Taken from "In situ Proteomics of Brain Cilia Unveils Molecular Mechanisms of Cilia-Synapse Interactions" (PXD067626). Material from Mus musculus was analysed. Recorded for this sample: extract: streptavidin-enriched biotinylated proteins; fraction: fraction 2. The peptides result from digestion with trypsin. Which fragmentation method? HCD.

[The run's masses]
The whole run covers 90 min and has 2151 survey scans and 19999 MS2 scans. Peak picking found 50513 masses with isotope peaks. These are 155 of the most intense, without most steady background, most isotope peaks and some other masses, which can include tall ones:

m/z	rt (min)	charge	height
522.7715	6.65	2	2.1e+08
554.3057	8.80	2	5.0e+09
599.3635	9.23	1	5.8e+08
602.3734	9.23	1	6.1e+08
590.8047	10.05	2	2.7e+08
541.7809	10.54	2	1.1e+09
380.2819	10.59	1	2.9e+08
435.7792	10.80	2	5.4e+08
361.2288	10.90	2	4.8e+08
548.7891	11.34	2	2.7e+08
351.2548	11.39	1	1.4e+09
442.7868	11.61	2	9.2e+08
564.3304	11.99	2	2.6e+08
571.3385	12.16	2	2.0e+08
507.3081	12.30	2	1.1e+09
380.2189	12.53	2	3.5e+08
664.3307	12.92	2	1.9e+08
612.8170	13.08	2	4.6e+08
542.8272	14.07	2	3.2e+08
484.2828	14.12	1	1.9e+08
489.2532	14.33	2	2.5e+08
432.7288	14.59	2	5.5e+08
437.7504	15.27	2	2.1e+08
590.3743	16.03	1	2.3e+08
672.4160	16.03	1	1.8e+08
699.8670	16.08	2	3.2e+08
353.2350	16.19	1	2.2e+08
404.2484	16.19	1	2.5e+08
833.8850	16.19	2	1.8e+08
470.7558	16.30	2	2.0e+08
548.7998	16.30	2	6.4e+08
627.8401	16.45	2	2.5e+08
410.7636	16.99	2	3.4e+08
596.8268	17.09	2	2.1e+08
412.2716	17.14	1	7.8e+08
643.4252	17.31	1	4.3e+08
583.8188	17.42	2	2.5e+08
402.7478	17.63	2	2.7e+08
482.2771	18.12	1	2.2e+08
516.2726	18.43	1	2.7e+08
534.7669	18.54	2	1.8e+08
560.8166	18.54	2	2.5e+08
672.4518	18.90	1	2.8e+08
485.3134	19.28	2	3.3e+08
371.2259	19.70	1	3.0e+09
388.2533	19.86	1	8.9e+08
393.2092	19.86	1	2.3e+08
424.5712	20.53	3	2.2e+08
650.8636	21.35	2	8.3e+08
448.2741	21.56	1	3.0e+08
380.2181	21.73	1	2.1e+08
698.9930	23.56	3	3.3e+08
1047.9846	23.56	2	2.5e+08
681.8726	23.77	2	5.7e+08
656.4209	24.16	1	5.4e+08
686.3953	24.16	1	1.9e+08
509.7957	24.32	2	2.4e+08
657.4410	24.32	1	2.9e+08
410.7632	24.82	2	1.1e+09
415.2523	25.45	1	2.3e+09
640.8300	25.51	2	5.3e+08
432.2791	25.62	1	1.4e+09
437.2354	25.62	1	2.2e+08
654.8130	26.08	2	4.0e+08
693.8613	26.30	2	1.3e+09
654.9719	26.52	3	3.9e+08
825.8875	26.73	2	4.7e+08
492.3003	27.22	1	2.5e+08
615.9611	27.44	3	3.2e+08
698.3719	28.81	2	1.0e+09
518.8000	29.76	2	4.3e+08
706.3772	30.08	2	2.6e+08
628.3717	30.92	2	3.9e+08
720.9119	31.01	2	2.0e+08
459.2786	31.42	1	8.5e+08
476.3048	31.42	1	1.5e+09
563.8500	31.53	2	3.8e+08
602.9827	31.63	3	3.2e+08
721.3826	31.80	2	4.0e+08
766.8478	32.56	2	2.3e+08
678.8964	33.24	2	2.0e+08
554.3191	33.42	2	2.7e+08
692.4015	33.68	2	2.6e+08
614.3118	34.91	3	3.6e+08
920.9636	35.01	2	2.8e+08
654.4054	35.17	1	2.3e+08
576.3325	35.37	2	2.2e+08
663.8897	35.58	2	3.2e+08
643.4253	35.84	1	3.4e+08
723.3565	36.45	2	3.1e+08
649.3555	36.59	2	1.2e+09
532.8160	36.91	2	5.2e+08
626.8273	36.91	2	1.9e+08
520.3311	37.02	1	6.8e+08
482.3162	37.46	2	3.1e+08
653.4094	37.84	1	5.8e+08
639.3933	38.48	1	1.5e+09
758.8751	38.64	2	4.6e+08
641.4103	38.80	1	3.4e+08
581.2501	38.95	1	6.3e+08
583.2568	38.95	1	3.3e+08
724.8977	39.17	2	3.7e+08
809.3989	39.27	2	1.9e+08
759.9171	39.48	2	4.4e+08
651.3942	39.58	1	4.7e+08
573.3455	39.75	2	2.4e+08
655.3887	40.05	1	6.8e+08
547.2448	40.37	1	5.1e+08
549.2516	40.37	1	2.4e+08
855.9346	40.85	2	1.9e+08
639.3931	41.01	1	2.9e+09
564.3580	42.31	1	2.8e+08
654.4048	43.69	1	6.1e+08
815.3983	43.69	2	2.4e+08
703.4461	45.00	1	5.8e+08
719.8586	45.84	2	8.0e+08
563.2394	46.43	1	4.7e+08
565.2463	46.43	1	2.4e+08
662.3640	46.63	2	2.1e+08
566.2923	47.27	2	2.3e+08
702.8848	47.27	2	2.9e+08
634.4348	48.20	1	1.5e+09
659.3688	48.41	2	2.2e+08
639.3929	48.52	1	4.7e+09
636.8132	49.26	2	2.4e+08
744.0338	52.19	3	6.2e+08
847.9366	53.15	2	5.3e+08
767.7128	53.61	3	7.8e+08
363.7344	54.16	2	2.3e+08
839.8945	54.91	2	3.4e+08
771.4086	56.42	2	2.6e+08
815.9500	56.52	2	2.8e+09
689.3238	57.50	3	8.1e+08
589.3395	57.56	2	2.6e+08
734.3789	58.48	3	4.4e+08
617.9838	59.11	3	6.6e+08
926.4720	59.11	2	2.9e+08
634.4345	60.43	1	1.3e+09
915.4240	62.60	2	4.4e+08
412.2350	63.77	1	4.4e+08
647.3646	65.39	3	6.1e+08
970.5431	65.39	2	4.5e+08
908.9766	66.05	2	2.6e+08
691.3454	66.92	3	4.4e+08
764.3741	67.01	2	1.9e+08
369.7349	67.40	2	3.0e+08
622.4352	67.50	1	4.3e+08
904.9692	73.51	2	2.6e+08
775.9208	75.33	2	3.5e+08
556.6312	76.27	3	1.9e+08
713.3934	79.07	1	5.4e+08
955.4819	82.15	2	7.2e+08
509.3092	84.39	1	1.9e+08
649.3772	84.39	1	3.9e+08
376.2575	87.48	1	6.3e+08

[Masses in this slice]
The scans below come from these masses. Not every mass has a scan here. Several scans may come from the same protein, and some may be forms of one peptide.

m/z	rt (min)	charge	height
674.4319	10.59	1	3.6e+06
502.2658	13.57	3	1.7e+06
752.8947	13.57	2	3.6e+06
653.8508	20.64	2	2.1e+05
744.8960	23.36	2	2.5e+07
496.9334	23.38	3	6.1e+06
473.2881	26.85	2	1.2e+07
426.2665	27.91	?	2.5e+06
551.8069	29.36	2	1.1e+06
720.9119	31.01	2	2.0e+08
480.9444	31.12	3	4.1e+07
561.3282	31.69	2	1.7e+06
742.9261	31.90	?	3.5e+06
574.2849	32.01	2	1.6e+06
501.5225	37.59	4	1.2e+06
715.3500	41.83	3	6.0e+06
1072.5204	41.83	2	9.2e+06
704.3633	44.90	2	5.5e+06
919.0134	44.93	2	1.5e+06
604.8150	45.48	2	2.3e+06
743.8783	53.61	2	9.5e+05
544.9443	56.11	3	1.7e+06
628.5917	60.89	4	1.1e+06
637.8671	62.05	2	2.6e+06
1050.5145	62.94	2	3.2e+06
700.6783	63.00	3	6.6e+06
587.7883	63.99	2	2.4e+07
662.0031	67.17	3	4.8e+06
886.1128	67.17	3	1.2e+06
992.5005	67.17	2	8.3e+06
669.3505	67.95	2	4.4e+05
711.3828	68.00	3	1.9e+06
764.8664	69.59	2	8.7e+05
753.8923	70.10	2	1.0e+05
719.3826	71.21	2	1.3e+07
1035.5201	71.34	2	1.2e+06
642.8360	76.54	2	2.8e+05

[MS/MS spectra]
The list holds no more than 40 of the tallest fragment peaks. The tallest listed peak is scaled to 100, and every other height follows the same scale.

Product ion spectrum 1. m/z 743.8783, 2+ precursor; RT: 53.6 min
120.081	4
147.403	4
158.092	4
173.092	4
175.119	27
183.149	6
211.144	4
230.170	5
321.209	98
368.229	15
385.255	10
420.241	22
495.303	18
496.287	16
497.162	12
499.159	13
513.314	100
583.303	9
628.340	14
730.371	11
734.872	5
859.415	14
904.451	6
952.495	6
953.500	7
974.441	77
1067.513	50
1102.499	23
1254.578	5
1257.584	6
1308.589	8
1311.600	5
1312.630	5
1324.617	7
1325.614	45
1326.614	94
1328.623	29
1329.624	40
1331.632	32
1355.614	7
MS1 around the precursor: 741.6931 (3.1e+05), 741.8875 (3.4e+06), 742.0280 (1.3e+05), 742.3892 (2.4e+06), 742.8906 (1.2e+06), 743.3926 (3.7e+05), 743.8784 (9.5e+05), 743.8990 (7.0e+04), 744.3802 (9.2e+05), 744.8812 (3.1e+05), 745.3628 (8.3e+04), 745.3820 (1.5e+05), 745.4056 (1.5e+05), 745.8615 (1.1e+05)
Candidates:
* [TMTpro]-DYFEDQPLR, probability 99%
From: Probable tRNA(His) guanylyltransferase (Thg1l, Q9CY52)
Assignments:
ion	m/z
y_4	513.314
b_5	974.441
y_8	1067.513
y_1	175.119
b_6	1102.499
b_1	420.241
y_4-H2O	495.303
y_4-NH3	496.287
y_3-NH3	368.229
b_4	859.415
y_5	628.340
b_3	730.371
y_3	385.255
b_2	583.303
y_7	904.451
int PL-CO	183.149
prec-H2O^2	734.872
b_8	1312.630
int PL	211.144
y_1-NH3	158.092
Imm-F	120.081

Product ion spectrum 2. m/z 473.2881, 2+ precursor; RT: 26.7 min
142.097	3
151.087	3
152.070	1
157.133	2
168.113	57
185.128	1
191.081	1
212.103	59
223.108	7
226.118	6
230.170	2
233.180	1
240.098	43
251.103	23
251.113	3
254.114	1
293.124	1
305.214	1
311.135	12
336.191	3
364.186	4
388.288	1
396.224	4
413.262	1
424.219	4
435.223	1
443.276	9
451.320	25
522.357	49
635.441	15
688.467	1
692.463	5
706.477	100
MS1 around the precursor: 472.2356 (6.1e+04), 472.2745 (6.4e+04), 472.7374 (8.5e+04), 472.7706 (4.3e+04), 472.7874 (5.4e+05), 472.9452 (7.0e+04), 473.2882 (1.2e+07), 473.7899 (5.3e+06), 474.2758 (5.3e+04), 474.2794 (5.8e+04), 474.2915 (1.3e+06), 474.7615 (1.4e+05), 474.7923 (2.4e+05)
Candidates:
* [Acetyl]-GPGGLAK[TMTpro], probability 99%
From: Junctin (junctin, Q9EQ68)
Assignments:
ion	m/z
int PGG	212.103
y_2	522.357
y_1	451.320
y_3	635.441
b_4	311.135
a_3	226.118
y_4	692.463
a_5	396.224
b_5	424.219
intact tag	305.214
b_4-H2O	293.124
b_3	254.114

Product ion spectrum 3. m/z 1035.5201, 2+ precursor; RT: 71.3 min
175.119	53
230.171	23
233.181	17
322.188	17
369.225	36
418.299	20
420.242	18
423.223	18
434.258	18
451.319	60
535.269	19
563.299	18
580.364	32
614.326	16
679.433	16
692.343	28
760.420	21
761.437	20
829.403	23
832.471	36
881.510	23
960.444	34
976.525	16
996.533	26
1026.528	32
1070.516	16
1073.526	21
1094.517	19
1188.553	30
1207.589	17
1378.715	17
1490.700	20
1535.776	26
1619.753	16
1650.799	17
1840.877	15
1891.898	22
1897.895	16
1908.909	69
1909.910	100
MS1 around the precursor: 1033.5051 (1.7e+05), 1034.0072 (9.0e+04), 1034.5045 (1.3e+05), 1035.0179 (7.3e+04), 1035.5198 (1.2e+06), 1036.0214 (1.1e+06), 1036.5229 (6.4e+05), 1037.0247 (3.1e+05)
Candidates:
* [TMTpro]-DDTESLEIFQNEVAR, probability 90%
From: Endoplasmic reticulum resident protein 44 (Erp44, Q9D1Q6)
Assignments:
ion	m/z
y_1	175.119
prec-H2O^2	1026.528
y_13	1535.776
b_2	535.269
b_7	1094.517
y_7-H2O^2	423.223
b_1	420.242
y_14	1650.799
b_8	1207.589
y_8	976.525

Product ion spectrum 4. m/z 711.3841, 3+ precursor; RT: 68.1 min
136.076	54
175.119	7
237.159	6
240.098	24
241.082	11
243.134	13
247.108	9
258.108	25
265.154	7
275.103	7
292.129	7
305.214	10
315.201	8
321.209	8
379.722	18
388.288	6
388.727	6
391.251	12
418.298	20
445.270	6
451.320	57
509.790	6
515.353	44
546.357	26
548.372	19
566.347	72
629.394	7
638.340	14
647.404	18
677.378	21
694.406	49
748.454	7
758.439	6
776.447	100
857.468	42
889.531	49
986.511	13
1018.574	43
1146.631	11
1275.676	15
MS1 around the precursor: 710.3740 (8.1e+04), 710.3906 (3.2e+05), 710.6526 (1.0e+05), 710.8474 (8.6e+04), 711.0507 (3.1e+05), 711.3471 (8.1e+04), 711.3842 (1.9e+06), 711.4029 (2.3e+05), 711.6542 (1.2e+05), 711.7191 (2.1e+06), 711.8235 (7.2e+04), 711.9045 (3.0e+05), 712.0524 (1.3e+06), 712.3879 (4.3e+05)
Candidates:
* [TMTpro]-LQTELEQEYQDK[TMTpro], probability 99%
From: 1-phosphatidylinositol 4,5-bisphosphate phosphodiesterase beta-1 (Plcb1, Q9Z1B3)
Assignments:
ion	m/z
b_4	776.447
y_2	566.347
y_1	451.320
Imm-Y	136.076
b_5	889.531
y_3	694.406
b_6	1018.574
y_4	857.468
b_2	546.357
int EQ	258.108
int EQ-H2O	240.098
y_3-NH3	677.378
b_1	418.298
b_3	647.404
b_8	1275.676
y_5	986.511
int EL	243.134
b_7	1146.631
intact tag	305.214
b_3-H2O	629.394
int YQ	292.129
a_4	748.454
b_4-H2O	758.439

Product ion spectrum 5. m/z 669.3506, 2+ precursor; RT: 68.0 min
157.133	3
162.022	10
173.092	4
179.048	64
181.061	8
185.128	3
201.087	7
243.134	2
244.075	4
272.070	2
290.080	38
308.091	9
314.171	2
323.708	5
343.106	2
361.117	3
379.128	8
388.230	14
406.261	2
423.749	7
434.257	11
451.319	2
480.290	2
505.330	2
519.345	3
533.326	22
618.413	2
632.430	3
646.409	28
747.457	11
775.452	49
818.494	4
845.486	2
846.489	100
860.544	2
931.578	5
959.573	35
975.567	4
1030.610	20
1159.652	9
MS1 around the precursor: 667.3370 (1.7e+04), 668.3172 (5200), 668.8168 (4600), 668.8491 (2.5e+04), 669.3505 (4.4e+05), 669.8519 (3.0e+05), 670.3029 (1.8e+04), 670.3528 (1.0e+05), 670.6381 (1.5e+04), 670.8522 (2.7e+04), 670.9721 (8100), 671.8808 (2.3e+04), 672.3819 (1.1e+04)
Candidates:
* [TMTpro]-EVIEAIAEC[Carbamidomethyl], probability 99%
From: 1-phosphatidylinositol 4,5-bisphosphate phosphodiesterase beta-1 (Plcb1, Q9Z1B3)
Assignments:
ion	m/z
b_5	846.489
y_1	179.048
b_4	775.452
y_2-H2O	290.080
b_6	959.573
b_3	646.409
b_2	533.326
b_7	1030.610
a_4	747.457
b_1	434.257
y_2	308.091
b_8	1159.652
y_3	379.128
int EA	201.087
a_6	931.578
int EA-CO	173.092
a_5	818.494
y_3-H2O	361.117
int AI-CO	157.133
int AI	185.128
a_1	406.261
int IE	243.134
int IEA	314.171
a_3	618.413
a_2	505.330

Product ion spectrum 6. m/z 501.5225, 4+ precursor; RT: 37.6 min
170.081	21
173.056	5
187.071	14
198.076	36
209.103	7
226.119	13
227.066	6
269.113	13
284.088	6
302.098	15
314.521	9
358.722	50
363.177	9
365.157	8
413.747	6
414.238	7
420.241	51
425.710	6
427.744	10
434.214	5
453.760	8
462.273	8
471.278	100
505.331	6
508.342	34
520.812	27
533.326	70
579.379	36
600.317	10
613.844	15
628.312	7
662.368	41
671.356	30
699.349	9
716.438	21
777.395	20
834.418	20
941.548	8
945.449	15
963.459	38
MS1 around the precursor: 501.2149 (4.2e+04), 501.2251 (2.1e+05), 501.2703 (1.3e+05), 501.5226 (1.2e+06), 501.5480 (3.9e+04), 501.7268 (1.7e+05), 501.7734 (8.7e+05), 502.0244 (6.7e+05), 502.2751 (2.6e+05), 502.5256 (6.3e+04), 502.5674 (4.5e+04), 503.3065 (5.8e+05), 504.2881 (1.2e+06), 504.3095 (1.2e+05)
Candidates:
* [TMTpro]-DLEDGEVPQHAGK[TMTpro], probability 99%
From: Bromodomain-containing protein 3 (Brd3, Q8K2F0)
Assignments:
ion	m/z
y_6^2	471.278
b_2	533.326
b_1	420.241
y_4^2	358.722
b_3	662.368
b_6	963.459
y_3	579.379
y_2	508.342
y_10^2	671.356
y_7^2	520.812
y_4	716.438
b_5	834.418
b_4	777.395
y_9^2	613.844
int EDG	302.098
b_6-H2O	945.449
int GE	187.071
int PQ	226.119
int PQH	363.177
y_6^3	314.521
y_6	941.548
int HA	209.103
y_5-NH3^2	414.238
int EDG-H2O	284.088
a_2	505.331
int DG	173.056
int PQHA	434.214

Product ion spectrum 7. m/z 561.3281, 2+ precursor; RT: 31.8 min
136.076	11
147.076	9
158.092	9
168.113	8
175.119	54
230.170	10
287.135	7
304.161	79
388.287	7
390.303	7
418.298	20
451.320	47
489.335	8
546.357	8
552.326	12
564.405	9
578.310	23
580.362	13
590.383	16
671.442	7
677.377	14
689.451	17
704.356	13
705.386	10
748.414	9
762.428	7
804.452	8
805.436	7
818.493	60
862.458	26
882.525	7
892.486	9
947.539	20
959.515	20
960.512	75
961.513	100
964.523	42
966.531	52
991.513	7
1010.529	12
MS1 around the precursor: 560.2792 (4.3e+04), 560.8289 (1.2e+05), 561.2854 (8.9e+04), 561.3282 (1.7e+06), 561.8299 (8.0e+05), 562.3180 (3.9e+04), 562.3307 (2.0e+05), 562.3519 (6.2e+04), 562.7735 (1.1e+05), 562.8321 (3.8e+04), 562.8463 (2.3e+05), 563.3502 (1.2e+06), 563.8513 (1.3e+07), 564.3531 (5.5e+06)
Candidates:
* [TMTpro]-LATVEER, probability 85%
* something unlisted, probability 15%
From: SWI/SNF-related matrix-associated actin-dependent regulator of chromatin subfamily B member 1 (Smarcb1, Q9Z0H3)
Assignments:
ion	m/z
y_2	304.161
b_5	818.493
y_1	175.119
b_6	947.539
b_1	418.298
b_4	689.451
b_3	590.383
y_6	704.356
prec-H2O^2	552.326
y_1-NH3	158.092
b_2	489.335
y_2-NH3	287.135
a_1	390.303
b_4-H2O	671.442

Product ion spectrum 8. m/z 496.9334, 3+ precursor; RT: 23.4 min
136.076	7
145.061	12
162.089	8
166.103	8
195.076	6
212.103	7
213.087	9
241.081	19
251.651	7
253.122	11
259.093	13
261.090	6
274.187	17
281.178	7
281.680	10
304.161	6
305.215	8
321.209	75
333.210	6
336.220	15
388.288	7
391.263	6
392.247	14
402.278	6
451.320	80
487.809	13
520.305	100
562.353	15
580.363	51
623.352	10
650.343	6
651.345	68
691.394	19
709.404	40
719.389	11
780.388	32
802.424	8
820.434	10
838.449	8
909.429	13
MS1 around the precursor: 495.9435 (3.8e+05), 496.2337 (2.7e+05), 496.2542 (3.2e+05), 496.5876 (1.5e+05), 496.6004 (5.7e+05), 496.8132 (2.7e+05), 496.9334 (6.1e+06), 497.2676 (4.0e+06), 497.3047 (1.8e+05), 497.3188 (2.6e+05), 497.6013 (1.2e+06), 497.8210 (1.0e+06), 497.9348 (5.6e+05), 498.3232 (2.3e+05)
Candidates:
* [TMTpro]-SQMEEEK[TMTpro], probability 99%
From: 1-phosphatidylinositol 4,5-bisphosphate phosphodiesterase beta-1 (Plcb1, Q9Z1B3)
Assignments:
ion	m/z
b_2	520.305
y_1	451.320
b_3	651.345
y_2	580.363
y_3	709.404
b_4	780.388
y_3-H2O	691.394
int EE-H2O	241.081
y_2-H2O	562.353
b_1	392.247
b_5	909.429
int EE	259.093
y_4-H2O	820.434
a_3	623.352
y_2-H2O^2	281.680
y_4	838.449
intact tag	305.215
int ME	261.090

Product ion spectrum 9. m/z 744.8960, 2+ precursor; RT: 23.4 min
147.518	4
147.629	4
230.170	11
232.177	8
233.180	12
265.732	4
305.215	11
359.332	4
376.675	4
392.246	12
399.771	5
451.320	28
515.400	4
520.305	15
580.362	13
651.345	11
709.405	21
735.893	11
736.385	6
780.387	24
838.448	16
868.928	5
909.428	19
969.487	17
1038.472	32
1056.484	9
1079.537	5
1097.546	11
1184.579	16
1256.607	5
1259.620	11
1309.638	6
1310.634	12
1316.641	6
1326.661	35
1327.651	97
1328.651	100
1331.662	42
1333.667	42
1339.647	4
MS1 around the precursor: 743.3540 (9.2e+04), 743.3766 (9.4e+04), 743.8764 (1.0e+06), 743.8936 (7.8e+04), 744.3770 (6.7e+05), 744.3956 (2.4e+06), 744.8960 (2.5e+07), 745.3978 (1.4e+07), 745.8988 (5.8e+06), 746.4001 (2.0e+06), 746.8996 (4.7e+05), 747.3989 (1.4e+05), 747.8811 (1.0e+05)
The same neutral mass as scan 8, at another charge and at about the same time. The peaks in common include that scan's b_2, b_3, b_4, b_5, y_1, y_2, y_3 and y_4.
Candidates:
* [TMTpro]-SQMEEEK[TMTpro], probability 99%
From: 1-phosphatidylinositol 4,5-bisphosphate phosphodiesterase beta-1 (Plcb1, Q9Z1B3)
Assignments:
ion	m/z
b_6	1038.472
y_1	451.320
b_4	780.387
y_3	709.405
b_5	909.428
y_5	969.487
y_4	838.448
b_2	520.305
y_2	580.362
b_1	392.246
prec-H2O^2	735.893
b_3	651.345
y_6	1097.546
intact tag	305.215
prec-NH3^2	736.385
y_6-H2O	1079.537

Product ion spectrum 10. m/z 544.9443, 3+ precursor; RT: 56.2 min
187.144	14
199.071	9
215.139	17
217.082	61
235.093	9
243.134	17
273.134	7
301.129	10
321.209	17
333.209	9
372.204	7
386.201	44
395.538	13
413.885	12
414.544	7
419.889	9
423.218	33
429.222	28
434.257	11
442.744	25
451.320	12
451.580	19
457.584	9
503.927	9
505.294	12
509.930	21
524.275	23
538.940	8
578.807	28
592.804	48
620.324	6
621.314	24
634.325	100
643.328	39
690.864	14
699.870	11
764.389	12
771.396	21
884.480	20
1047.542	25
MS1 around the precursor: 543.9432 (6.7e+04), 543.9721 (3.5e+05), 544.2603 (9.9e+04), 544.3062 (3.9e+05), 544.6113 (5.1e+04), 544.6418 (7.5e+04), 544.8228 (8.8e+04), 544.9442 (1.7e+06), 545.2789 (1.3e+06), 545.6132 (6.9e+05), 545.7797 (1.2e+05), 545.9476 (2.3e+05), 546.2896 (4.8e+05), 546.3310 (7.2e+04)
Candidates:
* [TMTpro]-EAEHLYHTLES, probability 99%
From: CLIP-associating protein 1 (Clasp1, Q80TV8)
Assignments:
ion	m/z
y_2-H2O	217.082
b_7^2	592.804
b_4^2	386.201
b_8^2	643.328
b_5^2	442.744
b_6	1047.542
b_6^2	524.275
b_4	771.396
b_5	884.480
int LE	243.134
int TL	215.139
b_9-H2O^2	690.864
int TL-CO	187.144
b_2	505.294
b_10^2	764.389
b_1	434.257
b_9^2	699.870
int YH	301.129
y_2	235.093
prec-H2O^3	538.940
int YH-CO	273.134

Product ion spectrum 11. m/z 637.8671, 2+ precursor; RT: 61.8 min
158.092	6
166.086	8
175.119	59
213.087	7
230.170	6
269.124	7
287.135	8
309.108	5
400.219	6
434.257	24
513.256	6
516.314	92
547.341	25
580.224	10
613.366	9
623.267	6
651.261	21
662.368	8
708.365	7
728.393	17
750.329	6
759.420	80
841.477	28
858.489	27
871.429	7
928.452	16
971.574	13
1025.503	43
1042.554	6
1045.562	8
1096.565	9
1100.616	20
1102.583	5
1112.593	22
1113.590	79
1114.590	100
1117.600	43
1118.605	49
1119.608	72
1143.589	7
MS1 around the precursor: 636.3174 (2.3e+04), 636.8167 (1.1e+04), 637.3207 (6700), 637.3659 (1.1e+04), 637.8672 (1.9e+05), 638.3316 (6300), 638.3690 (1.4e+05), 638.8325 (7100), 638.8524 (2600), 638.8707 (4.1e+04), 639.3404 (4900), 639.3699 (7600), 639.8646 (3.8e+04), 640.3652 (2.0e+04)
Candidates:
* [TMTpro]-ELPDVLER, probability 99%
From: Prolyl endopeptidase (Prep, Q9QUR6)
Assignments:
ion	m/z
y_4	516.314
b_4	759.420
y_1	175.119
y_7	841.477
b_5	858.489
b_2	547.341
b_1	434.257
b_7	1100.616
y_6	728.393
b_6	971.574
y_2-NH3	287.135
int PD	213.087
y_1-NH3	158.092
y_3-NH3	400.219

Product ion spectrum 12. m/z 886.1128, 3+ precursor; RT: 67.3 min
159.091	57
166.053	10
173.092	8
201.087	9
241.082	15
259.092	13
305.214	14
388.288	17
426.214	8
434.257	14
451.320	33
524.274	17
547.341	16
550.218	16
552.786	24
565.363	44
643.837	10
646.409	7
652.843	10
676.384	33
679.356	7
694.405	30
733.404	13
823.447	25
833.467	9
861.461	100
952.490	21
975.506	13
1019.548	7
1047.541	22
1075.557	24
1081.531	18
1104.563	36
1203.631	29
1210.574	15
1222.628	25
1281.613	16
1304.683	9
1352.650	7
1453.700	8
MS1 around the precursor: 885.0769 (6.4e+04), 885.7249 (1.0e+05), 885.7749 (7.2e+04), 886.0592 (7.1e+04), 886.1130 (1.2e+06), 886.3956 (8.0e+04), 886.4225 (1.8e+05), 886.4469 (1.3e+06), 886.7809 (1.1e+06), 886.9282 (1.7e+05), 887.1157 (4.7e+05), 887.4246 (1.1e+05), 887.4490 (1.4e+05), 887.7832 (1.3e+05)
Candidates:
* [TMTpro]-EIEGQWGVTAAEEEEENK[TMTpro], probability 99%
From: Gamma-tubulin complex component 3 (Tubgcp3, P58854)
Assignments:
ion	m/z
b_5	861.461
Imm-W	159.091
y_2	565.363
b_7	1104.563
y_1	451.320
b_3	676.384
y_3	694.405
b_8	1203.631
y_4	823.447
b_6	1047.541
y_5	952.490
y_6	1081.531
y_8	1281.613
b_2	547.341
int EE-H2O	241.082
y_7	1210.574
b_1	434.257
intact tag	305.214
int EE	259.092
b_4	733.404
b_9	1304.683
int AE	201.087
a_5	833.467
y_10	1453.700
int TA	173.092
a_6	1019.548
y_9	1352.650

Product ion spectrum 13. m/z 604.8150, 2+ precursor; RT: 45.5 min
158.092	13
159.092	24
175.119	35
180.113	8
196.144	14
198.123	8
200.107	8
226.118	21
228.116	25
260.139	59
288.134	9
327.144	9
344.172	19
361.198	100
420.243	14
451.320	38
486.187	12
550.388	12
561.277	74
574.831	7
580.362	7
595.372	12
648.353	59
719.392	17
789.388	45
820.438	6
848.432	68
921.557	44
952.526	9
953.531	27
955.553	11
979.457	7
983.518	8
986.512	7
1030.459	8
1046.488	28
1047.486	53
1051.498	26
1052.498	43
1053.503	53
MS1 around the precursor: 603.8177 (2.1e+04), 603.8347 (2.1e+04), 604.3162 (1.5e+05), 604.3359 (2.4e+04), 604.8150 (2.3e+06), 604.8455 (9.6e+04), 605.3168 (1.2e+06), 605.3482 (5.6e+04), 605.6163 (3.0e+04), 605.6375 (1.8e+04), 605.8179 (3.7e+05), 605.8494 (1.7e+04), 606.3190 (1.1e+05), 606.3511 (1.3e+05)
Candidates:
* [TMTpro]-DLDAEWR, probability 98%
From: Glypican-1 (Gpc1, Q9QZF2)
Assignments:
ion	m/z
y_2	361.198
y_4	561.277
b_5	848.432
b_3	648.353
y_6	789.388
y_1	175.119
Imm-W	159.092
y_2-NH3	344.172
b_4	719.392
b_1	420.243
y_1-NH3	158.092
a_5	820.438

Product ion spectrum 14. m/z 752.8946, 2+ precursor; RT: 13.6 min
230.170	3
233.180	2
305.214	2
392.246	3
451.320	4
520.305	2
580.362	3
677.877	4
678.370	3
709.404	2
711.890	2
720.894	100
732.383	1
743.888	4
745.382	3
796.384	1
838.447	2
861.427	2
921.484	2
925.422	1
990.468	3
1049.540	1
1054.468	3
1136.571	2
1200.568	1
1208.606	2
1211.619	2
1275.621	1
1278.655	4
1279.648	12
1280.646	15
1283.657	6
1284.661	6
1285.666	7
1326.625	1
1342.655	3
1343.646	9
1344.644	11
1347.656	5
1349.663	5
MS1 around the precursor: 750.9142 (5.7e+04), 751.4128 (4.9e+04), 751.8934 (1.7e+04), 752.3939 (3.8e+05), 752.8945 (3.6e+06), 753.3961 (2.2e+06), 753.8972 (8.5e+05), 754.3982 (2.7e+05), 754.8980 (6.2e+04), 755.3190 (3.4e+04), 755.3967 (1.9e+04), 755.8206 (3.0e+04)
Relative to scan 8, this peptide measures about 16.00 Da heavier. The peaks in common include scan 8's b_1, b_2, y_1, y_2, y_3 and y_4. Moved by the same mass: that scan's b_4 to 796.384, b_5 to 925.422.
Candidates:
* [TMTpro]-SQM[Oxidation]EEEK[TMTpro], probability 90%
From: 1-phosphatidylinositol 4,5-bisphosphate phosphodiesterase beta-1 (Plcb1, Q9Z1B3)
Assignments:
ion	m/z
prec-CH4SO^2	720.894
prec-H2O^2	743.888
y_1	451.320
y_2	580.362
b_6	1054.468
b_6-CH4SO	990.468
b_1	392.246
y_3	709.404
y_4	838.447
intact tag	305.214
b_2	520.305
y_5-CH4SO	921.484
b_5-CH4SO	861.427
y_6-CH4SO	1049.540
b_5	925.422
b_4-CH4SO	732.383
b_4	796.384

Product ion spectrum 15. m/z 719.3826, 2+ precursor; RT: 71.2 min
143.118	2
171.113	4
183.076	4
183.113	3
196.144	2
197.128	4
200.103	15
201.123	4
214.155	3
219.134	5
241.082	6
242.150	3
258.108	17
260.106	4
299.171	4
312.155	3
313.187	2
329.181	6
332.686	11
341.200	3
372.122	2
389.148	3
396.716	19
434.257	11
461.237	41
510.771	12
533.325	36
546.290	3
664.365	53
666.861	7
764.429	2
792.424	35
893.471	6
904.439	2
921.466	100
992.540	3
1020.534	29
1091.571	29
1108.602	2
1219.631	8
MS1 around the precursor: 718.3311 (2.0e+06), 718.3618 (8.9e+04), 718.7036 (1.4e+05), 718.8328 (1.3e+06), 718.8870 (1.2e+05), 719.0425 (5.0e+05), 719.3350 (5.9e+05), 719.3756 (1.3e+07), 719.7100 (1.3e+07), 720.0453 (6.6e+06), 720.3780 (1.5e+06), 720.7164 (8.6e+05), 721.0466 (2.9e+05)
Candidates: unassigned

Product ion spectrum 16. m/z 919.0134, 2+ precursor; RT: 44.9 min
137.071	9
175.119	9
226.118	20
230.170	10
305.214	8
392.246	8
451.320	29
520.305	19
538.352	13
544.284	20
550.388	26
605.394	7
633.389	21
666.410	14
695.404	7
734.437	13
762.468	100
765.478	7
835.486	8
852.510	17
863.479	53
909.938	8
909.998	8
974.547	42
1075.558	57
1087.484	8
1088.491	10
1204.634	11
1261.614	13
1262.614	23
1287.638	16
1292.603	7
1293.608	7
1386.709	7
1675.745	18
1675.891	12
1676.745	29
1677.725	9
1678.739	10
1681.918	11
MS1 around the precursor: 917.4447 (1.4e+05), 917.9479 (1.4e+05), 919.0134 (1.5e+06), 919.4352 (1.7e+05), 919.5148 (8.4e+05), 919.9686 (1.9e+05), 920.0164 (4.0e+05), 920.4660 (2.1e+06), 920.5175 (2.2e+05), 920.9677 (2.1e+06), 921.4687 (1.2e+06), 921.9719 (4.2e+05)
Candidates:
* [TMTpro]-SQITEPDPDVK[TMTpro], probability 99%
From: Protein IMPACT (Impact, O55091)
Assignments:
ion	m/z
y_4	762.468
b_7	1075.558
b_5	863.479
y_6	974.547
y_1	451.320
y_2	550.388
b_3	633.389
b_2	520.305
b_9	1287.638
b_4	734.437
y_8	1204.634
b_1	392.246
intact tag	305.214
a_5	835.486
b_10	1386.709
a_3	605.394

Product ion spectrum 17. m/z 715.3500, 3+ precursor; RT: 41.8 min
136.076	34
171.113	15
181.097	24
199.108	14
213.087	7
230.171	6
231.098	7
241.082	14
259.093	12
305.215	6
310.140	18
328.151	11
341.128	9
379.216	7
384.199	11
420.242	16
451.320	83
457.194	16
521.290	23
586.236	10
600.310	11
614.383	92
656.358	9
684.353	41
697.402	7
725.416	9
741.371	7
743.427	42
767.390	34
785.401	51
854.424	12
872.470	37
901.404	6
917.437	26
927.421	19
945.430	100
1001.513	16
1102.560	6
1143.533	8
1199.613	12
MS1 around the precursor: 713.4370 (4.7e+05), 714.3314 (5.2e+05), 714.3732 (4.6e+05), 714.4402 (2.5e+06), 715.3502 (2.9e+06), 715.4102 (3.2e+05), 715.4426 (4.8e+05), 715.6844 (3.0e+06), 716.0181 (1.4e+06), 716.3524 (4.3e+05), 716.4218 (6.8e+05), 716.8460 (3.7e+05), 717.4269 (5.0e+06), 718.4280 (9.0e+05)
Candidates:
* [TMTpro]-DTYTC[Carbamidomethyl]PTEEEYK[TMTpro], probability 99%
From: Geranylgeranyl pyrophosphate synthase (Ggps1, Q9WTN0)
Assignments:
ion	m/z
b_5	945.430
y_2	614.383
y_1	451.320
b_4	785.401
y_3	743.427
b_3	684.353
y_4	872.470
Imm-Y	136.076
b_4-H2O	767.390
a_5	917.437
int PT-H2O	181.097
b_2	521.290
b_5-H2O	927.421
int PTE-H2O	310.140
b_1	420.242
y_5	1001.513
int PTEE	457.194
int PT-CO	171.113
int PT	199.108
int EE-H2O	241.082
int EE	259.093
y_7	1199.613
int PTE	328.151
y_7^2	600.310
int PTEEE	586.236
a_3	656.358
y_3-H2O	725.416
b_7	1143.533
int TE	231.098
int TE-H2O	213.087
y_6	1102.560
intact tag	305.215

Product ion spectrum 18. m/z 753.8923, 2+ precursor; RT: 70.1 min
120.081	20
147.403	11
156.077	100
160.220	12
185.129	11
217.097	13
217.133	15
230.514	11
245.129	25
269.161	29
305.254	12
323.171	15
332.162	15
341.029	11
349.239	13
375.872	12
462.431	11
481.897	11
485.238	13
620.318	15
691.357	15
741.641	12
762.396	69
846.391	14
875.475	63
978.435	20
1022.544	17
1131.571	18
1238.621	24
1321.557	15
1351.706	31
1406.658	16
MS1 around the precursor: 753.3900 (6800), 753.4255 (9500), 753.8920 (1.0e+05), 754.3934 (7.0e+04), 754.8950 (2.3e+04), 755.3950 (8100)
Candidates:
* [TMTpro]-EADAALFSELH, probability 99%
From: Gamma-tubulin complex component 3 (Tubgcp3, P58854)
Assignments:
ion	m/z
y_1	156.077
b_5	762.396
b_6	875.475
b_10	1351.706
y_2	269.161
b_9	1238.621
Imm-F	120.081
b_7	1022.544
b_4	691.357
b_3	620.318
y_4	485.238
int AL	185.129

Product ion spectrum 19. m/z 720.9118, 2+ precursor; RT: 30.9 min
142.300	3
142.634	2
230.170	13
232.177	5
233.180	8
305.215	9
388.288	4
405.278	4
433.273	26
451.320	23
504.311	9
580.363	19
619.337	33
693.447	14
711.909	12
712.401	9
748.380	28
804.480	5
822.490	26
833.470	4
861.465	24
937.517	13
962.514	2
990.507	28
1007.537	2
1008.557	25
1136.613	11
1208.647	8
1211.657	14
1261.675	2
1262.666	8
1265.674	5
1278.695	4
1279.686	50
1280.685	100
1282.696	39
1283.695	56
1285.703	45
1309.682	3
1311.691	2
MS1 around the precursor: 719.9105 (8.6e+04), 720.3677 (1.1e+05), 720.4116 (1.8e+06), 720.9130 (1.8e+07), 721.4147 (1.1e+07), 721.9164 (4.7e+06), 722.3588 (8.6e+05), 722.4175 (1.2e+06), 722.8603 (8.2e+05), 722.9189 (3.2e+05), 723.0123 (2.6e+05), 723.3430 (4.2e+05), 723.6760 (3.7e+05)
Candidates:
* [TMTpro]-QADEIEK[TMTpro], probability 99%
From: Actin-related protein 2/3 complex subunit 4 (Arpc4, P59999)
Assignments:
ion	m/z
b_3	619.337
b_4	748.380
b_6	990.507
y_4	822.490
b_1	433.273
y_6	1008.557
b_5	861.465
y_1	451.320
y_2	580.363
y_3	693.447
y_5	937.517
prec-H2O^2	711.909
intact tag	305.215
b_2	504.311
prec-NH3^2	712.401
y_4-H2O	804.480
a_1	405.278
a_5	833.470
a_6	962.514

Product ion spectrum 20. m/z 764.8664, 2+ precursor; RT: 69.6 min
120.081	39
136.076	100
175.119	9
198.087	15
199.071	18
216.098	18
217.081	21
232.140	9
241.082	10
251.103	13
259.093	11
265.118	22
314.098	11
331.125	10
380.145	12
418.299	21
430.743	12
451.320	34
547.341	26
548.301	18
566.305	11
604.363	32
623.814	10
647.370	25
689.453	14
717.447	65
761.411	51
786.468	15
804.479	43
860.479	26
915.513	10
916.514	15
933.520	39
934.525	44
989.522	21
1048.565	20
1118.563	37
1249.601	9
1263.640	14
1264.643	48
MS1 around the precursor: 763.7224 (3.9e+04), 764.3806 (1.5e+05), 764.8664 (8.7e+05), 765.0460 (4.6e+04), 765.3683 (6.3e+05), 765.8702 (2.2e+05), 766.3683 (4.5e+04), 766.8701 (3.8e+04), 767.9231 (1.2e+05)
Candidates:
* [TMTpro]-ENVNVEEMFN, probability 99%
From: Ras-related protein Rab-35 (Rab35, Q6PHN9)
Assignments:
ion	m/z
b_4	761.411
Imm-F	120.081
b_7	1118.563
b_5	860.479
b_3	647.370
b_6	989.522
b_2	548.301
b_8	1249.601

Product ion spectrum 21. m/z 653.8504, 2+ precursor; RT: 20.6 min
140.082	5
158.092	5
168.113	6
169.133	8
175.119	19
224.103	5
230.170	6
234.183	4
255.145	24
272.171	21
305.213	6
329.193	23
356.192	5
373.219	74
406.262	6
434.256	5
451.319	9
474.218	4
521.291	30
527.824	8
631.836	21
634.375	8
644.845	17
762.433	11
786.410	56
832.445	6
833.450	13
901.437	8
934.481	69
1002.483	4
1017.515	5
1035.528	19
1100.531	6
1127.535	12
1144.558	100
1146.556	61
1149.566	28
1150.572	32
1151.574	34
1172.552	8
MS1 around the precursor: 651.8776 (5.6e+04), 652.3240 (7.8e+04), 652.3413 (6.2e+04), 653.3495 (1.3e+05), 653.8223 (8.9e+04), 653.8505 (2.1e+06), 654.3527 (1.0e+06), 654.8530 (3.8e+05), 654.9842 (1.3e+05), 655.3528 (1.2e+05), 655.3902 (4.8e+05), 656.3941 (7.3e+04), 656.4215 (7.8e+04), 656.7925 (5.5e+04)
Candidates:
* [TMTpro]-TDLQGDTPR, probability 99%
From: Diacylglycerol kinase zeta (Dgkz, Q80UP3)
Assignments:
ion	m/z
y_3	373.219
b_6	934.481
y_7	786.410
b_2	521.291
y_2-NH3	255.145
y_2	272.171
y_1	175.119
b_7	1035.528
prec-H2O^2	644.845
b_4	762.433
b_3	634.375
y_8	901.437
intact tag	305.213
b_1	406.262
y_3-NH3	356.192
b_7-H2O	1017.515
y_1-NH3	158.092

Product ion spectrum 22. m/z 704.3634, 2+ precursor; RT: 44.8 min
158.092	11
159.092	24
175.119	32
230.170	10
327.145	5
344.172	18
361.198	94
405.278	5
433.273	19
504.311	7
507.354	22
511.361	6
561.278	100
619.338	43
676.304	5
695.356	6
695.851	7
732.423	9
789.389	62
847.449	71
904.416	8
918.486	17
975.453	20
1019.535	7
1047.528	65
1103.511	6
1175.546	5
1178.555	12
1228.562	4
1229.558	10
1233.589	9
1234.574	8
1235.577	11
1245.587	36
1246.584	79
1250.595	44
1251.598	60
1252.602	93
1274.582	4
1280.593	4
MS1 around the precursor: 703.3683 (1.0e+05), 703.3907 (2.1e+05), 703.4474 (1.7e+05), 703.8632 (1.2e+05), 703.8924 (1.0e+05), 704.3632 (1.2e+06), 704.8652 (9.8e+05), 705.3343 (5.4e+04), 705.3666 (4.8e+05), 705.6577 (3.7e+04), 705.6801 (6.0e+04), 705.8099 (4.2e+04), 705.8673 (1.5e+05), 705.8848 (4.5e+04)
Relative to scan 13, the neutral mass is about 199.10 Da heavier. Recurring here: that scan's y_1, y_2, y_4 and y_6. Moved by the same mass: scan 13's b_1 to 619.338 (b_3 here), b_3 to 847.449 (b_5 here), b_4 to 918.486 (b_6 here), b_5 to 1047.528 (b_7 here).
Candidates:
* [TMTpro]-QADLDAEWR, probability 99%
From: Glypican-1 (Gpc1, Q9QZF2)
Assignments:
ion	m/z
y_4	561.278
y_2	361.198
b_5	847.449
b_7	1047.528
y_6	789.389
b_3	619.338
y_1	175.119
Imm-W	159.092
y_8	975.453
b_1	433.273
y_2-NH3	344.172
b_6	918.486
y_1-NH3	158.092
b_4	732.423
y_7	904.416
a_7	1019.535
b_2	504.311
prec-NH3^2	695.851
prec-H2O^2	695.356
a_1	405.278
y_5	676.304

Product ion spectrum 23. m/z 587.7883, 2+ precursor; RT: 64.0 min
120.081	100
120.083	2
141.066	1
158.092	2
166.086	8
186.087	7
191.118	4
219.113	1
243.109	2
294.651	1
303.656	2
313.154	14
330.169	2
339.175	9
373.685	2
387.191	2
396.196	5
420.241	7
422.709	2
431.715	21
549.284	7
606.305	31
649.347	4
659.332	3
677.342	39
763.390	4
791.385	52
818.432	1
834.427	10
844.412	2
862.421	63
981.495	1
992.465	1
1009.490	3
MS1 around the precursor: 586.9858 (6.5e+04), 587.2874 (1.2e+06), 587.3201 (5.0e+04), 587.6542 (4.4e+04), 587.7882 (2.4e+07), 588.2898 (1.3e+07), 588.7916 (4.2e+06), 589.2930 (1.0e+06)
Candidates:
* [TMTpro]-DEGANAFF, probability 99%
From: ADP/ATP translocase 1 (Slc25a4, P48962)
Assignments:
ion	m/z
Imm-F	120.081
b_6	862.421
b_5	791.385
b_4	677.342
b_3	606.305
y_2	313.154
a_6	834.427
y_1	166.086
b_1	420.241
b_2	549.284
int AN	186.087
a_5	763.390
int AF-CO	191.118
a_4	649.347
b_4-H2O	659.332
b_7	1009.490
int AN-CO	158.092
int GAN	243.109
b_6-H2O	844.412
int AF	219.113
a_7	981.495
b_7-NH3	992.465

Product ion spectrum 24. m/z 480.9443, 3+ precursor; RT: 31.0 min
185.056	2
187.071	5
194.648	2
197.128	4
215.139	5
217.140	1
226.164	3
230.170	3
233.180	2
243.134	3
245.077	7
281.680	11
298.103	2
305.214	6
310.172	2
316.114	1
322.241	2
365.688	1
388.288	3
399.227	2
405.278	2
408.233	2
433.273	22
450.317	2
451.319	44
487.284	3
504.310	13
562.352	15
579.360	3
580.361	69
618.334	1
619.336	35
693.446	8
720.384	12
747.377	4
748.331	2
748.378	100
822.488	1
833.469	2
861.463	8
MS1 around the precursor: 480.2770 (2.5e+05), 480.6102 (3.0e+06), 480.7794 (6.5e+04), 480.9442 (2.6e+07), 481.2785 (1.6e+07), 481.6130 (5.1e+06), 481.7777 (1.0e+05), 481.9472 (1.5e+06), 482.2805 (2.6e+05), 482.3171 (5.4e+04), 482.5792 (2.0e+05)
The same neutral mass as scan 19, in a different charge state and at about the same time. Shared peaks include that scan's b_2, b_3, b_4, b_5, y_1, y_2, y_3 and y_4.
Candidates:
* [TMTpro]-QADEIEK[TMTpro], probability 99%
From: Actin-related protein 2/3 complex subunit 4 (Arpc4, P59999)
Assignments:
ion	m/z
b_4	748.378
y_2	580.361
y_1	451.319
b_3	619.336
b_1	433.273
y_2-H2O	562.352
b_2	504.310
a_4	720.384
y_2-H2O^2	281.680
b_5	861.463
y_3	693.446
int DE	245.077
intact tag	305.214
int AD	187.071
int EI-CO	215.139
int EI	243.134
b_2-NH3	487.284
y_1^2	226.164
a_1	405.278
a_5	833.469
int ADE-H2O	298.103
int ADE	316.114
y_4	822.488

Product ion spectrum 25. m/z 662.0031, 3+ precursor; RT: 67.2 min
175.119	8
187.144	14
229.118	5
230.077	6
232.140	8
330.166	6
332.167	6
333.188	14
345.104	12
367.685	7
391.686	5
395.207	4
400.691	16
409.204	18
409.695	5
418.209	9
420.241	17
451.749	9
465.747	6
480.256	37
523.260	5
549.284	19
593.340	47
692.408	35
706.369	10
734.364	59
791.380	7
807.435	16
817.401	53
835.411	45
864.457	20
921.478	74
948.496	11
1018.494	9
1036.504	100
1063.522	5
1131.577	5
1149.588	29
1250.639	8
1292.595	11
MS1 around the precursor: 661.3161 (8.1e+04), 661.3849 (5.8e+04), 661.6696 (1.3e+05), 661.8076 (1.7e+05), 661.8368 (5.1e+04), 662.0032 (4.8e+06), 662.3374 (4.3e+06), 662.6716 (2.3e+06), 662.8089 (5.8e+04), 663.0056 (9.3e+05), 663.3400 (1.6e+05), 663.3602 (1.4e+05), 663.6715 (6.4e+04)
Candidates:
* [TMTpro]-DENATLDGGDVLFTGR, probability 99%
From: N(G),N(G)-dimethylarginine dimethylaminohydrolase 1 (Ddah1, Q9CWS0)
Assignments:
ion	m/z
y_10	1036.504
y_9	921.478
b_4	734.364
b_5-H2O	817.401
y_5	593.340
b_5	835.411
y_4	480.256
y_6	692.408
y_11	1149.588
y_8	864.457
b_2	549.284
b_1	420.241
y_7	807.435
y_3	333.188
int DGGD	345.104
b_6	948.496
b_10	1292.595
a_4	706.369
y_10-H2O	1018.494
y_1	175.119
y_2	232.140
y_12	1250.639
int TLD	330.166
int DGG	230.077
b_7	1063.522
int LD	229.118
y_11-H2O	1131.577

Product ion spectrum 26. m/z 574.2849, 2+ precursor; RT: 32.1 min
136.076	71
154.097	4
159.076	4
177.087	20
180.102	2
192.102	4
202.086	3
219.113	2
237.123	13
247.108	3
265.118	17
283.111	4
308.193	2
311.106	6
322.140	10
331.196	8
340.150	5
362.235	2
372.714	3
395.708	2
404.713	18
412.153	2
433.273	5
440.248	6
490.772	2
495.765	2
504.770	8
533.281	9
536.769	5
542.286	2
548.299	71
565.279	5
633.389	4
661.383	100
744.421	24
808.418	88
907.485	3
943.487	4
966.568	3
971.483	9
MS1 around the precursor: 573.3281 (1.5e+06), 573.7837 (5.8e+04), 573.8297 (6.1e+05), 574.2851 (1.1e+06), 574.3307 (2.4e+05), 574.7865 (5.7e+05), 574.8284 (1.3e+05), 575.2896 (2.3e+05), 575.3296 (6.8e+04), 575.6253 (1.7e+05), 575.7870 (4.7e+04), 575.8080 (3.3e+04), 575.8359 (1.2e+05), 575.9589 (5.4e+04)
Candidates:
* [TMTpro]-GADIM[Oxidation]YTG, probability 99%
From: ADP/ATP translocase 1 (Slc25a4, P48962)
Assignments:
ion	m/z
b_4	661.383
b_5	808.418
Imm-Y	136.076
b_3	548.299
b_5-CH4SO	744.421
y_2	177.087
int YT	265.118
int YT-CO	237.123
y_3-H2O	322.140
b_6	971.483
int M[Oxidation]Y	311.106
prec-H2O^2	565.279
y_3	340.150
b_2	433.273
y_2-H2O	159.076
a_4	633.389
a_6	943.487
int M[Oxidation]Y-CO	283.111
b_6-CH4SO	907.485
int YT-H2O	247.108
prec-CH4SO^2	542.286
int M[Oxidation]YT	412.153
b_1	362.235

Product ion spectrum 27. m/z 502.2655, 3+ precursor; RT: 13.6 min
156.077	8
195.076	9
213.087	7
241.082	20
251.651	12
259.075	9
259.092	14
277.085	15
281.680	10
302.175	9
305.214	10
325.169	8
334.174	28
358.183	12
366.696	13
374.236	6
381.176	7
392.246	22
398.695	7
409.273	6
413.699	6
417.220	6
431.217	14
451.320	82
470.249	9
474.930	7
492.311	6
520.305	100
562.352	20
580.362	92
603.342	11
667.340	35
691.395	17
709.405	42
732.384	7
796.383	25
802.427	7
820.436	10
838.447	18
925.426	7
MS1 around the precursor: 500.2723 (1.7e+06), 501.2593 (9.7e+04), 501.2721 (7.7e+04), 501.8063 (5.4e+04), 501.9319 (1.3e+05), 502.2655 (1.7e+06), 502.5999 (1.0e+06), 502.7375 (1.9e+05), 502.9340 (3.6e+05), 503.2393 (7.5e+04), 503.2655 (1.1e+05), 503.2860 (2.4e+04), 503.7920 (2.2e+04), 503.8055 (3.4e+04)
The same neutral mass as scan 14, in a different charge state and at about the same time. Recurring here: scan 14's b_1, b_2, b_4, b_5, y_1, y_2, y_3 and y_4.
Candidates:
* [TMTpro]-SQM[Oxidation]EEEK[TMTpro], probability 99%
From: 1-phosphatidylinositol 4,5-bisphosphate phosphodiesterase beta-1 (Plcb1, Q9Z1B3)
Assignments:
ion	m/z
b_2	520.305
y_2	580.362
y_1	451.320
y_3	709.405
b_3	667.340
b_4	796.383
b_1	392.246
y_2-H2O	562.352
int EE-H2O	241.082
y_4	838.447
y_3-H2O	691.395
int M[Oxidation]E	277.085
int EE	259.092
b_3-CH4SO	603.342
y_4-H2O	820.436
intact tag	305.214
y_2-H2O^2	281.680
int M[Oxidation]E-H2O	259.075
b_5	925.426
b_4-CH4SO	732.384
a_2	492.311

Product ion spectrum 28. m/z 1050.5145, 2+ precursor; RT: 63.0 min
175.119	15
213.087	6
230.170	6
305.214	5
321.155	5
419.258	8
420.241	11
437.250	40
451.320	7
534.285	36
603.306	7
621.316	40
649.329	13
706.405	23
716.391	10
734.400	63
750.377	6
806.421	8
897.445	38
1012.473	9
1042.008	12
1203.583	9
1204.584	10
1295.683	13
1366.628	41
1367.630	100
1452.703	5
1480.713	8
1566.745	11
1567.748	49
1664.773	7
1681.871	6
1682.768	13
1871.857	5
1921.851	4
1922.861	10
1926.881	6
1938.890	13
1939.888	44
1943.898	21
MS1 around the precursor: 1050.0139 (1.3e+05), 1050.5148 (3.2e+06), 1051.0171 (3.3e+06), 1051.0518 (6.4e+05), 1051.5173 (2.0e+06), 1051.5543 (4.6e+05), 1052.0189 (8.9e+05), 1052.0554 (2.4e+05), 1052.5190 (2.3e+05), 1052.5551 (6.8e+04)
Candidates:
* [TMTpro]-NDSIPQEDFTPDVYR, probability 99%
From: 1-phosphatidylinositol 4,5-bisphosphate phosphodiesterase beta-1 (Plcb1, Q9Z1B3)
Assignments:
ion	m/z
b_4	734.400
y_11	1366.628
y_3	437.250
b_3	621.316
y_7	897.445
b_2	534.285
a_4	706.405
y_1	175.119
y_5	649.329
prec-NH3^2	1042.008
y_13	1566.745
b_4-H2O	716.391
b_8+i	1204.584
y_8	1012.473
b_8	1203.583
b_1	419.258
b_3-H2O	603.306
int PD	213.087
y_6	750.377
intact tag	305.214
y_2-NH3	321.155

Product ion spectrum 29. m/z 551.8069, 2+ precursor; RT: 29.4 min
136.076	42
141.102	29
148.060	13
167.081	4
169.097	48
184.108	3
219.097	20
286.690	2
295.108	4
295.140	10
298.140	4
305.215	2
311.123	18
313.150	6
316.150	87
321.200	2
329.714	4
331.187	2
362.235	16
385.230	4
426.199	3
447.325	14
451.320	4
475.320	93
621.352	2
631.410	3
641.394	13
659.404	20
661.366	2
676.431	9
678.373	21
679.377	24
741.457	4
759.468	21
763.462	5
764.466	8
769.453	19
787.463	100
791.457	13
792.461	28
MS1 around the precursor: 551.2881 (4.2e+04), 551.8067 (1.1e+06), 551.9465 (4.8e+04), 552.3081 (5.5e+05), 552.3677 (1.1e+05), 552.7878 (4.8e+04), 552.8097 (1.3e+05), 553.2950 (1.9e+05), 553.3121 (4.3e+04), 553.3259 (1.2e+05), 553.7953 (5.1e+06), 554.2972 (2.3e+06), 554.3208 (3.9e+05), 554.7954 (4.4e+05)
Candidates:
* [TMTpro]-GIPSQPAE, probability 99%
From: Oxysterol-binding protein-related protein 11 (Osbpl11, Q8CI95)
Assignments:
ion	m/z
b_5	787.463
b_2	475.320
y_3	316.150
int PA	169.097
int PA-CO	141.102
a_5	759.468
b_4	659.404
y_2	219.097
b_5-H2O	769.453
b_1	362.235
a_2	447.325
b_4-H2O	641.394
y_1	148.060
int PSQ-H2O	295.140
int PSQ	313.150
y_3-H2O	298.140
y_4-H2O	426.199
a_4	631.410
intact tag	305.215

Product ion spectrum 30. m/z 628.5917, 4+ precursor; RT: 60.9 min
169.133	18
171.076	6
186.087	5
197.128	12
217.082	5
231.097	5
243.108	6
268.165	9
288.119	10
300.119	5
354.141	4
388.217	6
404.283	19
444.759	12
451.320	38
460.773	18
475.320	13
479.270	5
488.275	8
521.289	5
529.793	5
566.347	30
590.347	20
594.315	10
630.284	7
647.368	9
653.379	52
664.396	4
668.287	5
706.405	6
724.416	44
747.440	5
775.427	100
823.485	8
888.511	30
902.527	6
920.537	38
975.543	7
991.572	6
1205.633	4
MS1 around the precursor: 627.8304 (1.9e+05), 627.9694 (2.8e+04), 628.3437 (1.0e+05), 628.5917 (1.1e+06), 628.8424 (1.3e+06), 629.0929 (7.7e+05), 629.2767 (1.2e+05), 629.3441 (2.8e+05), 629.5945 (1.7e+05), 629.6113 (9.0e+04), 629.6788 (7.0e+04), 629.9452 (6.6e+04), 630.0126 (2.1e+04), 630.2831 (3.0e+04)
Candidates:
* [TMTpro]-VADGQISTEVSEAPVASDK[TMTpro], probability 99%
From: Sodium- and chloride-dependent GABA transporter 1 (Slc6a1, P31648)
Assignments:
ion	m/z
b_5	775.427
y_3	653.379
y_4	724.416
y_6	920.537
y_1	451.320
b_6	888.511
y_2	566.347
b_3	590.347
b_1	404.283
int PV-CO	169.133
y_6^2	460.773
b_2	475.320
int PV	197.128
int SEA	288.119
b_4	647.368
int APV	268.165
y_5	823.485
b_7	975.543
y_6-H2O	902.527
y_4-H2O	706.405
y_7	991.572
int GQ	186.087
int TE	231.097
int SE	217.082
b_9	1205.633

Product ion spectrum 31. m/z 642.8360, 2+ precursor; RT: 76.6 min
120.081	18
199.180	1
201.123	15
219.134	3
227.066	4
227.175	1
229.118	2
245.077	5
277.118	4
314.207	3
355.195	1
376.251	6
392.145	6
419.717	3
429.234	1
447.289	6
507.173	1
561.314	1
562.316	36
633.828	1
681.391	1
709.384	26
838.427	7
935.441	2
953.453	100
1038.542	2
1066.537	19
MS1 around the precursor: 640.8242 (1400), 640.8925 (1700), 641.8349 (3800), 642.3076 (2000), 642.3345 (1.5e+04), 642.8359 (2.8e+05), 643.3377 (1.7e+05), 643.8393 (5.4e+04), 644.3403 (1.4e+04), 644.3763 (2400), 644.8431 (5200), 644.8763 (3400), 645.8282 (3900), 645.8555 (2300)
Candidates:
* [TMTpro]-AADFEDLLS, probability 99%
From: Auxilin (Dnajc6, Q80TZ3)
Assignments:
ion	m/z
b_6	953.453
b_3	562.316
b_4	709.384
b_7	1066.537
Imm-F	120.081
y_2-H2O	201.123
b_5	838.427
b_2	447.289
int DFE	392.145
b_1	376.251
int ED	245.077
int ED-H2O	227.066
int FE	277.118
y_3-H2O	314.207
y_2	219.134
a_7	1038.542
int DL	229.118
b_6-H2O	935.441
a_4	681.391
int LL	227.175
prec-H2O^2	633.828
int DFED	507.173
int LL-CO	199.180
y_4-H2O	429.234

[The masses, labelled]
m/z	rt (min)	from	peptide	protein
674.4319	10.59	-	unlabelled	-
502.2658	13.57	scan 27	[TMTpro]-SQM[Oxidation]EEEK[TMTpro]	Plcb1
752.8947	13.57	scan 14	[TMTpro]-SQM[Oxidation]EEEK[TMTpro]	Plcb1
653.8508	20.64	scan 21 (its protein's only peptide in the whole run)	[TMTpro]-TDLQGDTPR	Dgkz (rests on one peptide)
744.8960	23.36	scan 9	[TMTpro]-SQMEEEK[TMTpro]	Plcb1
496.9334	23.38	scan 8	[TMTpro]-SQMEEEK[TMTpro]	Plcb1
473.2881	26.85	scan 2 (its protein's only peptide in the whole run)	[Acetyl]-GPGGLAK[TMTpro]	junctin (rests on one peptide)
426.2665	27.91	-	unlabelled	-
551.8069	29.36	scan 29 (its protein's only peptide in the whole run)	[TMTpro]-GIPSQPAE	Osbpl11 (rests on one peptide)
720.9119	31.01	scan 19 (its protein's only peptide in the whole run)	[TMTpro]-QADEIEK[TMTpro]	Arpc4 (rests on one peptide)
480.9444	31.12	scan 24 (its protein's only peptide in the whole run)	[TMTpro]-QADEIEK[TMTpro]	Arpc4 (rests on one peptide)
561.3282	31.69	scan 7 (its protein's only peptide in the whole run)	[TMTpro]-LATVEER	Smarcb1 (rests on one peptide)
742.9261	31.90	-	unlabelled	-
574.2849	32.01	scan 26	[TMTpro]-GADIM[Oxidation]YTG	Slc25a4
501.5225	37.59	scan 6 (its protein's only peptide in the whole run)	[TMTpro]-DLEDGEVPQHAGK[TMTpro]	Brd3 (rests on one peptide)
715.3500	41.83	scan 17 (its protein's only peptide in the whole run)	[TMTpro]-DTYTC[Carbamidomethyl]PTEEEYK[TMTpro]	Ggps1 (rests on one peptide)
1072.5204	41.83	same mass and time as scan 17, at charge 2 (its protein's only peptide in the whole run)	[TMTpro]-DTYTC[Carbamidomethyl]PTEEEYK[TMTpro]	Ggps1 (rests on one peptide)
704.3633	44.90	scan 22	[TMTpro]-QADLDAEWR	Gpc1
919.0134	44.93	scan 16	[TMTpro]-SQITEPDPDVK[TMTpro]	Impact
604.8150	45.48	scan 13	[TMTpro]-DLDAEWR	Gpc1
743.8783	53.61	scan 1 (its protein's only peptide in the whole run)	[TMTpro]-DYFEDQPLR	Thg1l (rests on one peptide)
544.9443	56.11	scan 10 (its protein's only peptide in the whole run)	[TMTpro]-EAEHLYHTLES	Clasp1 (rests on one peptide)
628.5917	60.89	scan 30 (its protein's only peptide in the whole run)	[TMTpro]-VADGQISTEVSEAPVASDK[TMTpro]	Slc6a1 (rests on one peptide)
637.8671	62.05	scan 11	[TMTpro]-ELPDVLER	Prep
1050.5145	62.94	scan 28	[TMTpro]-NDSIPQEDFTPDVYR	Plcb1
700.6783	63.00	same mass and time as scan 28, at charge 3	[TMTpro]-NDSIPQEDFTPDVYR	Plcb1
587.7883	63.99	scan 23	[TMTpro]-DEGANAFF	Slc25a4
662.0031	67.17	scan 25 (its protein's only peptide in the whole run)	[TMTpro]-DENATLDGGDVLFTGR	Ddah1 (rests on one peptide)
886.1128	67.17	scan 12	[TMTpro]-EIEGQWGVTAAEEEEENK[TMTpro]	Tubgcp3
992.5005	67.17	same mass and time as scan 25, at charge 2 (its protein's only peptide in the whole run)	[TMTpro]-DENATLDGGDVLFTGR	Ddah1 (rests on one peptide)
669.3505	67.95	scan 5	[TMTpro]-EVIEAIAEC[Carbamidomethyl]	Plcb1
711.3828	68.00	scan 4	[TMTpro]-LQTELEQEYQDK[TMTpro]	Plcb1
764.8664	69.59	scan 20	[TMTpro]-ENVNVEEMFN	Rab35
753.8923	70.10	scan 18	[TMTpro]-EADAALFSELH	Tubgcp3
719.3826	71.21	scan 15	unlabelled	-
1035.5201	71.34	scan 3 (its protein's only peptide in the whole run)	[TMTpro]-DDTESLEIFQNEVAR	Erp44 (rests on one peptide)
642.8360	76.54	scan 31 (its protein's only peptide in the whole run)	[TMTpro]-AADFEDLLS	Dnajc6 (rests on one peptide)

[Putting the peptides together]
- Scans 4, 5, 8, 9, 14, 27 and 28: 4 peptides of 1-phosphatidylinositol 4,5-bisphosphate phosphodiesterase beta-1 (Plcb1, Q9Z1B3). These scans cover residues 199-213, 390-398, 1089-1095 and 1142-1153 of its 1216 residues.
- Scans 12 and 18: 2 peptides of Gamma-tubulin complex component 3 (Tubgcp3, P58854). These scans cover residues 68-78 and 812-829 of its 905 residues.
- Scans 13 and 22: 2 peptides of Glypican-1 (Gpc1, Q9QZF2). These scans cover residues 282-290 of its 557 residues.
- Scans 23 and 26: 2 peptides of ADP/ATP translocase 1 (Slc25a4, P48962). These scans cover residues 246-253 and 264-271 of its 298 residues.